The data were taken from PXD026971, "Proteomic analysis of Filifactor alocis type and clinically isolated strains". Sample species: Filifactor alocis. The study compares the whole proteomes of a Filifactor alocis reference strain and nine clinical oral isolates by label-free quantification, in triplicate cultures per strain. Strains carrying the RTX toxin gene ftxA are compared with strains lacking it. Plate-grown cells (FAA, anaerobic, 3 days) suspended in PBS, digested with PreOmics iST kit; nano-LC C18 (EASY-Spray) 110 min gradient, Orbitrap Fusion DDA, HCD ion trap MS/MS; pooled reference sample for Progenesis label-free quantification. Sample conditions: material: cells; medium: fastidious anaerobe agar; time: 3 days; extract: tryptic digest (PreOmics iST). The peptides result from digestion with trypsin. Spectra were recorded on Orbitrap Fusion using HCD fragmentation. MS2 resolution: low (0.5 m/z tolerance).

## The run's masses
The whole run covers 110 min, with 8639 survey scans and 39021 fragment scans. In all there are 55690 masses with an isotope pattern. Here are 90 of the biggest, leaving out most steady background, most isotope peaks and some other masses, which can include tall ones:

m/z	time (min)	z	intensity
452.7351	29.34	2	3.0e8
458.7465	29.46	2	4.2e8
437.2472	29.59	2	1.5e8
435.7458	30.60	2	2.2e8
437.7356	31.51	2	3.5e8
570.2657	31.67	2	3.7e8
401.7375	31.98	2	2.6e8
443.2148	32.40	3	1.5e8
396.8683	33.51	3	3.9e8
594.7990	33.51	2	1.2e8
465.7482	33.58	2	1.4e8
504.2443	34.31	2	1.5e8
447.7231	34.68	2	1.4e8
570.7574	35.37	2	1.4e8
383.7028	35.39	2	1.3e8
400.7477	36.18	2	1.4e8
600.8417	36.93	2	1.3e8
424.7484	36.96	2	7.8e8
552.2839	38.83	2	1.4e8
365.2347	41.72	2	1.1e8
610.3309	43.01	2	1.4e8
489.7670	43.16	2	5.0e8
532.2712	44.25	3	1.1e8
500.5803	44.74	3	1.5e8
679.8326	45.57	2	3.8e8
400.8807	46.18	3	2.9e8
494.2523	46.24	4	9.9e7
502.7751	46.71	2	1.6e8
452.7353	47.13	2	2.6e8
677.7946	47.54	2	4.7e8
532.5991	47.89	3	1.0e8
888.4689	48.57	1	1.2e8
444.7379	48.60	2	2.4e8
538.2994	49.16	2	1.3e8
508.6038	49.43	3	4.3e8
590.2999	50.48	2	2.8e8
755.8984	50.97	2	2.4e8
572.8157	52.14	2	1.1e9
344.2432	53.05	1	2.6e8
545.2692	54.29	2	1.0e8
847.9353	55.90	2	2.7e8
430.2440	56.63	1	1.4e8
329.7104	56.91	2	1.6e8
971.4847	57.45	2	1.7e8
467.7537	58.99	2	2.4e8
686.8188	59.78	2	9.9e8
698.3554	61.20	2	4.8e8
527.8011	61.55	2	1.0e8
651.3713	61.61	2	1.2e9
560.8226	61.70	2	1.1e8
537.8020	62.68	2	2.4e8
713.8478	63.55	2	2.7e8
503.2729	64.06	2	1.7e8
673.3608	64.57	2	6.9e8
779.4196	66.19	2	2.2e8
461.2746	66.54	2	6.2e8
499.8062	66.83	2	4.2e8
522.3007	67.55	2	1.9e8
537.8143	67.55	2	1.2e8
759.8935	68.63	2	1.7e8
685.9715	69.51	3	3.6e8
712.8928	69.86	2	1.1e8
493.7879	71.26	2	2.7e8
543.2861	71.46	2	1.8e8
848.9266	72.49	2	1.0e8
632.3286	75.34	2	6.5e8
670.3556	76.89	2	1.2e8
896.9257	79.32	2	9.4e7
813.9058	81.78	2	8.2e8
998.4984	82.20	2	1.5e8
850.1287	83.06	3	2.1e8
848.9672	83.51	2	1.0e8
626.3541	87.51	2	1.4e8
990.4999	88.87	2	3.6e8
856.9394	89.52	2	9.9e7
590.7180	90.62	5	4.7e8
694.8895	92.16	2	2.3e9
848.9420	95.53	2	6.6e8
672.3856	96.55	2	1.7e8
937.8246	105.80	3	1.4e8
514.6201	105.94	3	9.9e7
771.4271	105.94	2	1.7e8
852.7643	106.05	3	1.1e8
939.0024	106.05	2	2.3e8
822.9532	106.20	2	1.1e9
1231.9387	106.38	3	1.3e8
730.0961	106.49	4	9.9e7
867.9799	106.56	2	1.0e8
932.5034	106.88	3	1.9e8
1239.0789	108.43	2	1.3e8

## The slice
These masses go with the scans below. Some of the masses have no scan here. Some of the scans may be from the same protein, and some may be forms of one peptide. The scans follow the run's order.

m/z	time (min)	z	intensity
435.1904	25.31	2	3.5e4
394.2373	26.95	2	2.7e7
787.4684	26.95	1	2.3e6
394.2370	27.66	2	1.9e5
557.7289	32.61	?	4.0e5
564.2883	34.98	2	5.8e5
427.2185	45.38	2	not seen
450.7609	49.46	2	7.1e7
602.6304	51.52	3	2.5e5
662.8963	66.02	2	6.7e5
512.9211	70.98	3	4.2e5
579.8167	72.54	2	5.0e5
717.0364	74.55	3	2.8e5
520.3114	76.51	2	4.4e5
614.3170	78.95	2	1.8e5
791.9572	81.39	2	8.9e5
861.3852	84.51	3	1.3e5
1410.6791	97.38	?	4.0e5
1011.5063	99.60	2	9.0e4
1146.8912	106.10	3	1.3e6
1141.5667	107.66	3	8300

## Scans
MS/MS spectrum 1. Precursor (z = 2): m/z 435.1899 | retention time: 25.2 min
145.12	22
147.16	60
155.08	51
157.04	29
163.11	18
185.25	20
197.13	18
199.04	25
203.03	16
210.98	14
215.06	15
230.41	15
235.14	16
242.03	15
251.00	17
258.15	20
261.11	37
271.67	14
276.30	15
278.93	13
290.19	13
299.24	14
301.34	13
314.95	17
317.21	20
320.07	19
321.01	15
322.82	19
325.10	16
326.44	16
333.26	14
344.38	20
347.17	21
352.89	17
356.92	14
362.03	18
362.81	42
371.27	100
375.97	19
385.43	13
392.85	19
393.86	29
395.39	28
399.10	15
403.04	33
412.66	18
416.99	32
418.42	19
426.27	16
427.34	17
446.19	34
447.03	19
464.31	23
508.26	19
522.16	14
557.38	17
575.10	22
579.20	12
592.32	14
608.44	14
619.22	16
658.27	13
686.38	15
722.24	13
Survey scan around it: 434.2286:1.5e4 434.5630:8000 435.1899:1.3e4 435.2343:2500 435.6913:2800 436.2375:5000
Labelled peaks: no assignments
Likeliest peptide: none found

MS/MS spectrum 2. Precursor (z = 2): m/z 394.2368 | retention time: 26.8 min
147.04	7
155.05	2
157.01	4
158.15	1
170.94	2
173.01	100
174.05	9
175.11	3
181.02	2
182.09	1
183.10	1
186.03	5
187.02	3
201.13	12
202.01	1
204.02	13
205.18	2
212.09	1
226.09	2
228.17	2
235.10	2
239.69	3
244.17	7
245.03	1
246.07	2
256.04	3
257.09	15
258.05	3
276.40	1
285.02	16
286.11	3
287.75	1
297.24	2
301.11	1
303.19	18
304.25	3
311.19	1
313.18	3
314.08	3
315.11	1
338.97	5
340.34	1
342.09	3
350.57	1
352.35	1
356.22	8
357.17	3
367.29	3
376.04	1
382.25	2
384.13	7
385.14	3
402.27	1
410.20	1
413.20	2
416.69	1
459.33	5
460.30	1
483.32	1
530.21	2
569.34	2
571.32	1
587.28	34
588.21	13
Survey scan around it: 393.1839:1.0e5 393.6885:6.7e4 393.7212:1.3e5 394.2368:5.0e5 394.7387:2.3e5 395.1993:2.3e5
Labelled peaks: y(1) 147.04, y(2) 204.02, y(3) 303.19, y(5) 459.33, y(7) 587.28, b(2) 201.13, y(2)-H2O 186.03, a(2) 173.01, y(5) isotope 460.30, y(7) isotope 588.21
Likeliest peptide: TVGAGVVGK
Assignment confidence: 99%
From: Elongation factor Tu (tuf, E8RK92)

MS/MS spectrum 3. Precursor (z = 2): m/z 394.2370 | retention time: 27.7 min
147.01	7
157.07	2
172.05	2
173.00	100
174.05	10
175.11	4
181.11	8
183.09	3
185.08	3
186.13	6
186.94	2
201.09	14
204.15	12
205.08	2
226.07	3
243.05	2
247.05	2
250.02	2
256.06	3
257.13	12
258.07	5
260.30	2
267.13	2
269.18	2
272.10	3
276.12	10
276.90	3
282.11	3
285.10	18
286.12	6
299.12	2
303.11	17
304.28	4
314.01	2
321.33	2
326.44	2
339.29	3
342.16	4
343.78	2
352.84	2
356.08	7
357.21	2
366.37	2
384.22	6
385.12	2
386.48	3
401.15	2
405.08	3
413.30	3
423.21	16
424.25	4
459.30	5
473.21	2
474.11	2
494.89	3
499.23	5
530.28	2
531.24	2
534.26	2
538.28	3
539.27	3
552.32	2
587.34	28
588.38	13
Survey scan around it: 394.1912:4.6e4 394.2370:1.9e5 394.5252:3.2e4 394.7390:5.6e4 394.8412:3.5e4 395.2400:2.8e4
The same precursor as scan 2. The peaks in common include that scan's b(2), y(1), y(2), y(3), y(5) and y(7).
Labelled peaks: y(1) 147.01, y(2) 204.15, y(3) 303.11, y(5) 459.30, y(6) 530.28, y(7) 587.34, b(2) 201.09, y(2)-H2O 186.13, y(3)-H2O 285.10, b(2)-H2O 183.09, a(2) 173.00, y(7) isotope 588.38
Likeliest peptide: TVGAGVVGK
Assignment confidence: 99%
From: Elongation factor Tu (tuf, E8RK92)

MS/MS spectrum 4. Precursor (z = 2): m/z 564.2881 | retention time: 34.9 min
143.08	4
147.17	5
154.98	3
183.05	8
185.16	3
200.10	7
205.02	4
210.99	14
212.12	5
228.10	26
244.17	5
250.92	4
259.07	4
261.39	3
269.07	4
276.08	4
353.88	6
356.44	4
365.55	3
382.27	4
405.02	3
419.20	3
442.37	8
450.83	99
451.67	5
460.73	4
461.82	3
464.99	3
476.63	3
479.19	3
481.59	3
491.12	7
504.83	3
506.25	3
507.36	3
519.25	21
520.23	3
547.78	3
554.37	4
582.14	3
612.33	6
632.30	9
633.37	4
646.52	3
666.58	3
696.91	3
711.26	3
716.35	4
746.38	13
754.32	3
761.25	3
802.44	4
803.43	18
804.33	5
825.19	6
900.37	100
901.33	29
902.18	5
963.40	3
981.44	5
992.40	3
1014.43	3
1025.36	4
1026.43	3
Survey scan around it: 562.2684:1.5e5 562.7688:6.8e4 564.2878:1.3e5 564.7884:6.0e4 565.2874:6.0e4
Labelled peaks: y(1) 147.17, y(2) 276.08, y(5) 519.25, y(6) 632.30, y(7) 746.38, y(8) 803.43, y(9) 900.37, y(9)^2+ 450.83, y(10) 1014.43, b(2) 228.10, b(4) 382.27, b(10) 981.44, b(2)-NH3 210.99, b(5)-NH3 479.19, b(10)-H2O 963.40, a(2) 200.10, y(5) isotope 520.23, y(6) isotope 633.37, y(8) isotope 804.33, y(9) isotope 901.33
Likeliest peptide: INPGNIGGEEK
Assignment confidence: 99%
From: 4-hydroxy-3-methylbut-2-en-1-yl diphosphate synthase (flavodoxin) (ispG, D6GRA8)

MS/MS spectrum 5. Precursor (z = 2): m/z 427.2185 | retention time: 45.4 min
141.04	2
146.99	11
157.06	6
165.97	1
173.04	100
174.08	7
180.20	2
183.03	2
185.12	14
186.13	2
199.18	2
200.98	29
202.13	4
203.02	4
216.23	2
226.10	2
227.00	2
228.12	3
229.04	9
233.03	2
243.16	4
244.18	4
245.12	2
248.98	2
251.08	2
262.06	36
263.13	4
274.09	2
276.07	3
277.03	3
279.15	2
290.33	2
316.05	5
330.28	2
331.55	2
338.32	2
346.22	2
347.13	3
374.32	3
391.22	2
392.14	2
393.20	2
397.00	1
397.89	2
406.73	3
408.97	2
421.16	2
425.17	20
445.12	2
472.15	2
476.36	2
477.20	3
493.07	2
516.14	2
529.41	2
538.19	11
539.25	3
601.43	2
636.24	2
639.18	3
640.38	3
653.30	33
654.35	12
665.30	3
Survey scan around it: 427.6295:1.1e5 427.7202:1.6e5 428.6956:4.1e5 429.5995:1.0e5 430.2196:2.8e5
Labelled peaks: y(1) 146.99, y(2) 262.06, y(3) 425.17, y(4) 538.19, y(5) 653.30, b(2) 200.98, b(3) 316.05, a(2) 173.04, y(4) isotope 539.25, y(5) isotope 654.35
Likeliest peptide: SLDLYDK
Assignment confidence: 99%
From: 4-hydroxy-3-methylbut-2-en-1-yl diphosphate synthase (flavodoxin) (ispG, D6GRA8)

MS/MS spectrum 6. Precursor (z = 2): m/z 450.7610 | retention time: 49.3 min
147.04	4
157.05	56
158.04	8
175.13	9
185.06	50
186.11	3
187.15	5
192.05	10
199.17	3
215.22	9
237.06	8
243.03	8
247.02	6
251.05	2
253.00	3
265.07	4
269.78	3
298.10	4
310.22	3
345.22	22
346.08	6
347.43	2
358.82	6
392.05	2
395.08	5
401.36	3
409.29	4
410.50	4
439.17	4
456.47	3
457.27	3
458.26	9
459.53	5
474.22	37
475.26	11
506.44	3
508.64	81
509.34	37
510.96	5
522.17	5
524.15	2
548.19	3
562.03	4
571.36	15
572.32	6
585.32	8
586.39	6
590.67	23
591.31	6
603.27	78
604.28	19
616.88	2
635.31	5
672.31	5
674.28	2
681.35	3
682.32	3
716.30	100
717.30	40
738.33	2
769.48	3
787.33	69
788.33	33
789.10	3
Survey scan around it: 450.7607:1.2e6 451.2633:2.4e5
Labelled peaks: y(1) 175.13, y(3) 345.22, y(4) 474.22, y(5) 603.27, y(6) 716.30, y(7) 787.33, b(2) 185.06, b(3) 298.10, y(7)-H2O 769.48, b(4)-H2O 409.29, a(2) 157.05, y(4) isotope 475.26, y(5) isotope 604.28, y(6) isotope 717.30, y(7) isotope 788.33
Likeliest peptide: IAIEEGLR
Assignment confidence: 99%
From: Elongation factor Tu (tuf, E8RK92)

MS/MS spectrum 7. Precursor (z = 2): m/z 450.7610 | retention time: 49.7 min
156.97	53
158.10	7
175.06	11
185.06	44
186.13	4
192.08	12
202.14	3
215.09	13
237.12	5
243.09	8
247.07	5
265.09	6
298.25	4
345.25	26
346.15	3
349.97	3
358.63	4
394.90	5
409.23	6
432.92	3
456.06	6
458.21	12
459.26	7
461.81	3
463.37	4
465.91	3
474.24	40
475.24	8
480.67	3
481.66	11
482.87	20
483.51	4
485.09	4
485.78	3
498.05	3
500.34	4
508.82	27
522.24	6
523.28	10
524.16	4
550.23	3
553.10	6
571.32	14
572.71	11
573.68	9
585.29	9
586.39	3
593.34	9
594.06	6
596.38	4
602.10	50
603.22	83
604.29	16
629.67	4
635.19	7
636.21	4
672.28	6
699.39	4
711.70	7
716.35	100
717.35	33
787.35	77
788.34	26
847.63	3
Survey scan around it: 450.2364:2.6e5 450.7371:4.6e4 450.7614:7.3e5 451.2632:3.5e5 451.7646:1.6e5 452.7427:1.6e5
Same precursor as scan 6 and at about the same time. Shared peaks include that scan's b(2), b(3), y(1), y(3), y(4), y(5), y(6) and y(7).
Labelled peaks: y(1) 175.06, y(3) 345.25, y(4) 474.24, y(5) 603.22, y(6) 716.35, y(6)^2+ 358.63, y(7) 787.35, b(2) 185.06, b(3) 298.25, y(6)-NH3 699.39, b(4)-H2O 409.23, a(2) or y(1)-H2O 156.97, y(5)-H2O or a(6) 585.29, y(4) isotope 475.24, y(5) isotope 604.29, y(6) isotope 717.35, y(7) isotope 788.34
Likeliest peptide: IAIEEGLR
Assignment confidence: 99%
From: Elongation factor Tu (tuf, E8RK92)

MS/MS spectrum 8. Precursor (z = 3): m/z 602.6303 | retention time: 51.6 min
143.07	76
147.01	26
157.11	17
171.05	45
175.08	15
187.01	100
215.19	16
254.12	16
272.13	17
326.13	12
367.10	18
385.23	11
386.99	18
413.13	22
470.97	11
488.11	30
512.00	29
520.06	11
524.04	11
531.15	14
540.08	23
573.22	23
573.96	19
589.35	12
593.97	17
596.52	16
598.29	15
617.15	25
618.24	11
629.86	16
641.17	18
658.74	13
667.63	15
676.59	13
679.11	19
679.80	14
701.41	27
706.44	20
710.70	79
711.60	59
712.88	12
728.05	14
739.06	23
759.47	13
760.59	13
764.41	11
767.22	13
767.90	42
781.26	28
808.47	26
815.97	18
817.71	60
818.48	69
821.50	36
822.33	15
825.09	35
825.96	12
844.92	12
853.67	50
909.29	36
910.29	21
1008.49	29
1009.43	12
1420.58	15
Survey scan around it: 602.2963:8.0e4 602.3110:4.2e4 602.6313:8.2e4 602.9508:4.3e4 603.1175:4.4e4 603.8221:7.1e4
Labelled peaks: no assignments
Likeliest peptide: unassigned

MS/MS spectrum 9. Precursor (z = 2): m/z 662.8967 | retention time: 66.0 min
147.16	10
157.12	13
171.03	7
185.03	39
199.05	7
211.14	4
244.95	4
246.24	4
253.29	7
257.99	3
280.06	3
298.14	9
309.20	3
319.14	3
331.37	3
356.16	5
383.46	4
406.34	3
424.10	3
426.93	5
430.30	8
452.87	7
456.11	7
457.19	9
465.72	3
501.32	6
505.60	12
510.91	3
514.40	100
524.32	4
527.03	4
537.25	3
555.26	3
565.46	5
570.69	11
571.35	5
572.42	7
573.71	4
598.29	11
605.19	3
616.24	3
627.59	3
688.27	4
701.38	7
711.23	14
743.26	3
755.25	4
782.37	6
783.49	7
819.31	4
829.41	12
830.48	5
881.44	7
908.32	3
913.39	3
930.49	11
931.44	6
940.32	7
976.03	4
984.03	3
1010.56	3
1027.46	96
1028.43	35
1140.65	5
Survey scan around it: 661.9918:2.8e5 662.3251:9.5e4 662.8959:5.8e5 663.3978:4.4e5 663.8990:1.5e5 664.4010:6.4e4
Labelled peaks: y(1) 147.16, y(2) 246.24, y(4) 430.30, y(5) 501.32, y(6) 572.42, y(7) 701.38, y(8) 829.41, y(9) 930.49, y(9)^2+ 465.72, y(10) 1027.46, y(10)^2+ 514.40, y(11) 1140.65, y(11)^2+ 570.69, b(2) 185.03, b(3) 298.14, y(6)-NH3 555.26, y(9)-NH3 913.39, y(10)-NH3 1010.56, a(2) 157.12, y(9)-H2O^2+ or y(9)-NH3^2+ 457.19, y(8) isotope 830.48, y(9) isotope 931.44, y(10) isotope 1028.43
Likeliest peptide: LAIPTQEAAIAVK
Assignment confidence: 99%
From: 4-hydroxy-3-methylbut-2-en-1-yl diphosphate synthase (flavodoxin) (ispG, D6GRA8)

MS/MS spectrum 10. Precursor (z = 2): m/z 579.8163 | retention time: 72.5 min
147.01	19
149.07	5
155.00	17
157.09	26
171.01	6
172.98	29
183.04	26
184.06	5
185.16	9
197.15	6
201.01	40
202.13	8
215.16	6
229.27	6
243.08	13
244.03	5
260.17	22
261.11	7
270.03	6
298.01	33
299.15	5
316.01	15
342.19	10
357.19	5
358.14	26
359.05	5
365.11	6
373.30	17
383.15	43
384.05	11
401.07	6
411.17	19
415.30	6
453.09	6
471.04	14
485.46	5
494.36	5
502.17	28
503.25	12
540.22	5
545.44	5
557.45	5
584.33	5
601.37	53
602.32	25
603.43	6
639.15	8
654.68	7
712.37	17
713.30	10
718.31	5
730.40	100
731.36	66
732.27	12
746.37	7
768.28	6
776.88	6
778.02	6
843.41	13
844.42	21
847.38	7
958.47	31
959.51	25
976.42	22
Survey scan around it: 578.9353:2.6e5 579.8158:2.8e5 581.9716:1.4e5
Labelled peaks: y(1) 147.01, y(2) 260.17, y(3) 373.30, y(4) 502.17, y(5) 601.37, y(6) 730.40, y(7) 843.41, y(8) 958.47, b(2) 201.01, b(3) 316.01, y(2)-NH3 243.08, y(5)-NH3 584.33, y(6)-H2O 712.37, b(2)-H2O 183.04, b(3)-H2O 298.01, b(4)-H2O 411.17, b(5)-H2O 540.22, b(6)-H2O 639.15, b(7)-H2O 768.28, a(2) 172.98, a(4) 401.07, y(4) isotope 503.25, y(5) isotope 602.32
Likeliest peptide: EADIEVELLK
Assignment confidence: 99%
From: 4-hydroxy-3-methylbut-2-en-1-yl diphosphate synthase (flavodoxin) (ispG, D6GRA8)

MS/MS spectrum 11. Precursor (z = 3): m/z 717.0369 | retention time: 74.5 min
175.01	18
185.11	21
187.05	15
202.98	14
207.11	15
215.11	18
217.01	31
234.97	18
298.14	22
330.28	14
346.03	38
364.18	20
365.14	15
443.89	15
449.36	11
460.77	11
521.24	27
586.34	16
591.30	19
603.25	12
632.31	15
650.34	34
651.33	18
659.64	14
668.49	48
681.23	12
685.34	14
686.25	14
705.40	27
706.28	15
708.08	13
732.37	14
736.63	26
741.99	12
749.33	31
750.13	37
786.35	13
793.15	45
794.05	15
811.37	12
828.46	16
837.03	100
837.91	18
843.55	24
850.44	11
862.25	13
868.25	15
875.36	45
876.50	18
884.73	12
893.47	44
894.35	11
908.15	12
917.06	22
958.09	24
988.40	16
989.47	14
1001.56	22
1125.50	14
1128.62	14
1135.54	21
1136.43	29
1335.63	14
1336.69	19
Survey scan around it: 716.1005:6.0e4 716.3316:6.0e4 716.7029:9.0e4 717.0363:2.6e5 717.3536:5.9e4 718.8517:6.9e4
Labelled peaks: y(1) 175.01, y(7) 705.40, y(9) 875.36, y(11) 1125.50, y(13) 1335.63, y(13)^2+ 668.49, y(14)^2+ 750.13, y(15)^2+ 793.15, y(16)^2+ 837.03, y(17)^2+ 893.47, y(18)^2+ 958.09, y(19)^2+ 1001.56, b(2) 234.97, b(3) 364.18, y(6)-H2O 586.34, b(2)-H2O 217.01, b(3)-H2O 346.03, a(2) 207.11, a(7) 786.35, y(10) or b(19)^2+ 988.40, y(7) isotope 706.28, y(9) isotope 876.50
Likeliest peptide: FSEISSYPLHLGITESGGVR
Assignment confidence: 99%
From: 4-hydroxy-3-methylbut-2-en-1-yl diphosphate synthase (flavodoxin) (ispG, D6GRA8)

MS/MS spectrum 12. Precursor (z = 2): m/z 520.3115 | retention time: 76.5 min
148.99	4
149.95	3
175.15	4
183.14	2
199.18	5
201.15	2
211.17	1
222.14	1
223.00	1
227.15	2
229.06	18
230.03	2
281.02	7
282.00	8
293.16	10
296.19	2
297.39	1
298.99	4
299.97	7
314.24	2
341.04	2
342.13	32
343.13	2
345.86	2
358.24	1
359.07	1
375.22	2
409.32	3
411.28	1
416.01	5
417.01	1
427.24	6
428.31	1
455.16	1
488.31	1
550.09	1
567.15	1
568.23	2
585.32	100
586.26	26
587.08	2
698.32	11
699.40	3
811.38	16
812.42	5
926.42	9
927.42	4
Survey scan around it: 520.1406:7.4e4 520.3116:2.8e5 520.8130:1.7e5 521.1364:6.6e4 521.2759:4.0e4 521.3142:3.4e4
Labelled peaks: y(1) 175.15, y(5) 585.32, y(5)^2+ 293.16, y(6) 698.32, y(7) 811.38, y(8) 926.42, b(2) 229.06, b(3) 342.13, y(5)-NH3 568.23, a(2) 201.15, a(4) 427.24, y(5) isotope 586.26, y(6) isotope 699.40, y(7) isotope 812.42, y(8) isotope 927.42
Likeliest peptide: IDLIPLAER
Assignment confidence: 99%
From: 4-hydroxy-3-methylbut-2-en-1-yl diphosphate synthase (flavodoxin) (ispG, D6GRA8)

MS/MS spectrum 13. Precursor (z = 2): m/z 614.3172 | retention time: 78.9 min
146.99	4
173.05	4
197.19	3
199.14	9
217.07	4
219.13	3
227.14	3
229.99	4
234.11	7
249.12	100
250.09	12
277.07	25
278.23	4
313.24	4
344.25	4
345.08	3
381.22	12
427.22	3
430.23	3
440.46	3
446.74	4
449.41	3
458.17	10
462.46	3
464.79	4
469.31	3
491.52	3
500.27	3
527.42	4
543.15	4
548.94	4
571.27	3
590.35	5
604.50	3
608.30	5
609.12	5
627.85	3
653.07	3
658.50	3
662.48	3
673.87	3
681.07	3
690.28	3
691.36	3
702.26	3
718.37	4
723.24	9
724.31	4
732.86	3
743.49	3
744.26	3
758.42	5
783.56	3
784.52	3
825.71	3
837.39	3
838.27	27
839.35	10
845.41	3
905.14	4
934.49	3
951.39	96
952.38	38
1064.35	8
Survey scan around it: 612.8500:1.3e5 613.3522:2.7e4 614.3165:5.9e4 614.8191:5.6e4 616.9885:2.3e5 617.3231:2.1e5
Labelled peaks: y(1) 146.99, y(2) 234.11, y(3) 381.22, y(5) 608.30, y(6) 723.24, y(7) 838.27, y(8) 951.39, b(2) 277.07, y(2)-NH3 217.07, a(2) 249.12, y(9) or b(9)-NH3 1064.35, y(6) isotope 724.31, y(7) isotope 839.35, y(8) isotope 952.38
Likeliest peptide: YILDDNLFSK
Assignment confidence: 99%
From: RNA methyltransferase, TrmH family (HMPREF0389_00459, D6GSA2)

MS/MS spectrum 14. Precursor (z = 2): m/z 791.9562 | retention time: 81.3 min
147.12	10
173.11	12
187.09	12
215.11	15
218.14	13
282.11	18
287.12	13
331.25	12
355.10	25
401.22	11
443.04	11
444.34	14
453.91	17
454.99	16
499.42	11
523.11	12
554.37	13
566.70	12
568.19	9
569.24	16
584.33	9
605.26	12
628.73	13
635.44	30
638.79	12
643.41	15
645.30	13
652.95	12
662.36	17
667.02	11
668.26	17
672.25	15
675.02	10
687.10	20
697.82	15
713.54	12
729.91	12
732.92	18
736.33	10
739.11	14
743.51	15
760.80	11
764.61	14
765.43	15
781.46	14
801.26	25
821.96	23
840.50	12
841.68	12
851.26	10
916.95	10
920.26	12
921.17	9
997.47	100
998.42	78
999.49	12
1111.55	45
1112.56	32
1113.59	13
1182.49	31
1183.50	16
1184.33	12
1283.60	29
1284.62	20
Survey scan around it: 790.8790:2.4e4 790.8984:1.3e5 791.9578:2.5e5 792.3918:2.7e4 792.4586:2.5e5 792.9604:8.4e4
Labelled peaks: y(1) 147.12, y(2) 218.14, y(3) 331.25, y(6) 672.25, y(7) 801.26, y(9) 997.47, y(9)^2+ 499.42, y(10) 1111.55, y(11) 1182.49, y(12) 1283.60, b(2) 187.09, b(3)-H2O 282.11, b(6)-H2O 568.19, b(6)-NH3 569.24, b(4) or y(7)^2+ 401.22, y(9) isotope 998.42, y(10) isotope 1112.56, y(11) isotope 1183.50, y(12) isotope 1284.62
Likeliest peptide: VSLTANPVEEVIIAK
Assignment confidence: 99%
From: 4-hydroxy-3-methylbut-2-en-1-yl diphosphate synthase (flavodoxin) (ispG, D6GRA8)

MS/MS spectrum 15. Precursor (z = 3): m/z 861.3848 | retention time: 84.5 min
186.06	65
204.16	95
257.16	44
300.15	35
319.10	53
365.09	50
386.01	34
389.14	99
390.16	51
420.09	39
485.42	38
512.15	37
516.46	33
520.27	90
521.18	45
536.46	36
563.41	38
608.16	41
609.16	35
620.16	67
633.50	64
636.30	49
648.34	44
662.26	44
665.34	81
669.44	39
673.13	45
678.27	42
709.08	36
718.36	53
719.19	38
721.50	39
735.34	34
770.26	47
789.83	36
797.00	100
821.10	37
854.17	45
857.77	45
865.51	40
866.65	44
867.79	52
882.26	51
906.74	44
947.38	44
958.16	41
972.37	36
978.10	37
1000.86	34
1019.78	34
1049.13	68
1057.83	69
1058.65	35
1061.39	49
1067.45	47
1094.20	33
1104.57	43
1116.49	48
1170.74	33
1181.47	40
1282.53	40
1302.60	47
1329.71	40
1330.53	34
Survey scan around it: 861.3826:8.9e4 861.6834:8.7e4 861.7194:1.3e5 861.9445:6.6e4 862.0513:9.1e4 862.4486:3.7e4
Labelled peaks: no assignments
Likeliest peptide: no confident match

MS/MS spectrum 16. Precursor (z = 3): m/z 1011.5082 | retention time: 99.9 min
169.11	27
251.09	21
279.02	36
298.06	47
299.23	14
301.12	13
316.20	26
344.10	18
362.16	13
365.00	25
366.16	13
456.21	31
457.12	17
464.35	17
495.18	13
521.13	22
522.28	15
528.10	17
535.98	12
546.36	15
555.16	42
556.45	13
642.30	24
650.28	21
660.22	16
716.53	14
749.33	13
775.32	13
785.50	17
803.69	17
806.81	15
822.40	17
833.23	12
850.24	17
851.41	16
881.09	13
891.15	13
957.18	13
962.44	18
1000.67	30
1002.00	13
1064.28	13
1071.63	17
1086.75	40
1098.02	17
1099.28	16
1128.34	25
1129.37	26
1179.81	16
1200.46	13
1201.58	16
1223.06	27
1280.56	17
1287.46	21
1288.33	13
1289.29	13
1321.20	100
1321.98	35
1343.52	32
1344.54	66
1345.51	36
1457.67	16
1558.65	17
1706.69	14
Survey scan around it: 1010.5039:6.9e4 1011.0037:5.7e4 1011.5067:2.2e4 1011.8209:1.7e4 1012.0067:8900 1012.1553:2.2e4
Labelled peaks: no assignments
Likeliest peptide: no peptide assigned

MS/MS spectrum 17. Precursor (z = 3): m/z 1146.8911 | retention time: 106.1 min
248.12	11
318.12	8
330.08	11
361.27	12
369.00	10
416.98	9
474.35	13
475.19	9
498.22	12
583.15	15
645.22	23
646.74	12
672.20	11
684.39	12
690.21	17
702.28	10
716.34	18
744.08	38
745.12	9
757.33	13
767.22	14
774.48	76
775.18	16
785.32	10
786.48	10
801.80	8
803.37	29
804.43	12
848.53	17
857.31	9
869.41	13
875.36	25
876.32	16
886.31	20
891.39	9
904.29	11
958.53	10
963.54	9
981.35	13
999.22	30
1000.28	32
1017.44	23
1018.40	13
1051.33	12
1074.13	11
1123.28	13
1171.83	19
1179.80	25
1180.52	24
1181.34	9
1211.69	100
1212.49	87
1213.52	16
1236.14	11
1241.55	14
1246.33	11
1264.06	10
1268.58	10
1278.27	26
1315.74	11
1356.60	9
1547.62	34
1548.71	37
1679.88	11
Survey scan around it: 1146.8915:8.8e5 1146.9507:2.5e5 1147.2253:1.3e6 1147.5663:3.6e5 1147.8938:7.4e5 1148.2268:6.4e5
Labelled peaks: y(2) 248.12, y(3) 361.27, y(4) 474.35, y(6) 702.28, y(9) 1051.33, y(14) 1547.62, y(14)^2+ 774.48, y(22)^2+ 1211.69, b(3) 318.12, b(4) 416.98, b(7) 690.21, b(9) 904.29, b(10) 1017.44, y(6)-H2O 684.39, b(7)-H2O 672.20, b(9)-H2O 886.31, b(24)-H2O^2+ 1236.14, b(8)-H2O or y(7)-H2O 785.32, y(7) or b(8) 803.37, b(13)-H2O or y(23)^2+ 1268.58, b(10) isotope 1018.40, y(14) isotope 1548.71
Likeliest peptide: TTDVTGDITLPDGVEMVM[+15.9949]PGDNITM[+15.9949]TVELITK
Assignment confidence: 45%
Competing matches: TTDVTGDITLPDGVEM[+15.9949]VMPGDNITM[+15.9949]TVELITK (40%)
Positional isomers that this scan does not fully resolve.
From: Elongation factor Tu (tuf, E8RK92)

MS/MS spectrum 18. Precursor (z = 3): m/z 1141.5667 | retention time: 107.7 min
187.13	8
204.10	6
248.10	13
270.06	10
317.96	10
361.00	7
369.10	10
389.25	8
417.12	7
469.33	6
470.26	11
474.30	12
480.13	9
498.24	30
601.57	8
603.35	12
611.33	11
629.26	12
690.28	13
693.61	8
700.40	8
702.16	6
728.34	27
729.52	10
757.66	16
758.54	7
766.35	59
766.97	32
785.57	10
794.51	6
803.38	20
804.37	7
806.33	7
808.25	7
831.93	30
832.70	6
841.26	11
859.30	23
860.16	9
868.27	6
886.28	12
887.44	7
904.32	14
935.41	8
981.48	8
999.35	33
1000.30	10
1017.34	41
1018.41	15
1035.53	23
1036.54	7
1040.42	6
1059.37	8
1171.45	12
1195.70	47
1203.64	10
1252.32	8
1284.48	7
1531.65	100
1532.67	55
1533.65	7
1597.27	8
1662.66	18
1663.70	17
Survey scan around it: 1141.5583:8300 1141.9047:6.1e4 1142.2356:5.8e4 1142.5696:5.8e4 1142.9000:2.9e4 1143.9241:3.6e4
Labelled peaks: y(2) 248.10, y(4) 474.30, y(5) 603.35, y(9) 1035.53, y(14)^2+ 766.35, y(15) 1662.66, y(22)^2+ 1203.64, b(3) 317.96, b(4) 417.12, b(7) 690.28, b(9) 904.32, b(10) 1017.34, b(9)-H2O 886.28, a(4) 389.25, y(7) or b(8) 803.38, y(14) or b(29)^2+ 1531.65, b(9)-H2O isotope 887.44, b(10) isotope 1018.41, y(9) isotope 1036.54, y(15) isotope 1663.70
Likeliest peptide: TTDVTGDITLPDGVEM[+15.9949]VMPGDNITMTVELITK
Assignment confidence: 85%
Competing matches: TTDVTGDITLPDGVEMVM[+15.9949]PGDNITMTVELITK (5%)
Positional isomers that this scan does not fully resolve.
From: Elongation factor Tu (tuf, E8RK92)

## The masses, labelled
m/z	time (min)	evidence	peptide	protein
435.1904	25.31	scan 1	no label	-
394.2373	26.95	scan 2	TVGAGVVGK	tuf
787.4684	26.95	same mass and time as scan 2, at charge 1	TVGAGVVGK	tuf
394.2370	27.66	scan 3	TVGAGVVGK	tuf
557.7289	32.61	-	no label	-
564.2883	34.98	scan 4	INPGNIGGEEK	ispG
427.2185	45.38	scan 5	SLDLYDK	ispG
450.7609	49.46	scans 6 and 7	IAIEEGLR	tuf
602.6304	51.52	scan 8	no label	-
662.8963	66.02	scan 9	LAIPTQEAAIAVK	ispG
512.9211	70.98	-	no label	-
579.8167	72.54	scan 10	EADIEVELLK	ispG
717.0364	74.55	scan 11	FSEISSYPLHLGITESGGVR	ispG
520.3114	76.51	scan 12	IDLIPLAER	ispG
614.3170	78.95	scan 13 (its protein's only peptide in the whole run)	YILDDNLFSK	RNA methyltransferase, TrmH family (D6GSA2) (rests on one peptide)
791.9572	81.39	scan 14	VSLTANPVEEVIIAK	ispG
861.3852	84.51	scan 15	no label	-
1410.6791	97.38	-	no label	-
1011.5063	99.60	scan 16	no label	-
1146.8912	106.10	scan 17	TTDVTGDITLPDGVEMVM[+15.9949]PGDNITM[+15.9949]TVELITK (site uncertain)	tuf
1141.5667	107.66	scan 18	TTDVTGDITLPDGVEM[+15.9949]VMPGDNITMTVELITK (site uncertain)	tuf

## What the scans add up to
- Scans 2, 3, 6, 7, 17 and 18: 3 peptides of Elongation factor Tu (tuf, E8RK92). These scans cover residues 338-377 and 386-394 of its 397 residues.
- Scans 4, 5, 9, 10, 11, 12 and 14: 7 peptides of 4-hydroxy-3-methylbut-2-en-1-yl diphosphate synthase (flavodoxin) (ispG, D6GRA8). These scans cover residues 56-68, 102-112, 189-208, 232-246, 251-257, 272-280 and 335-344 of its 349 residues.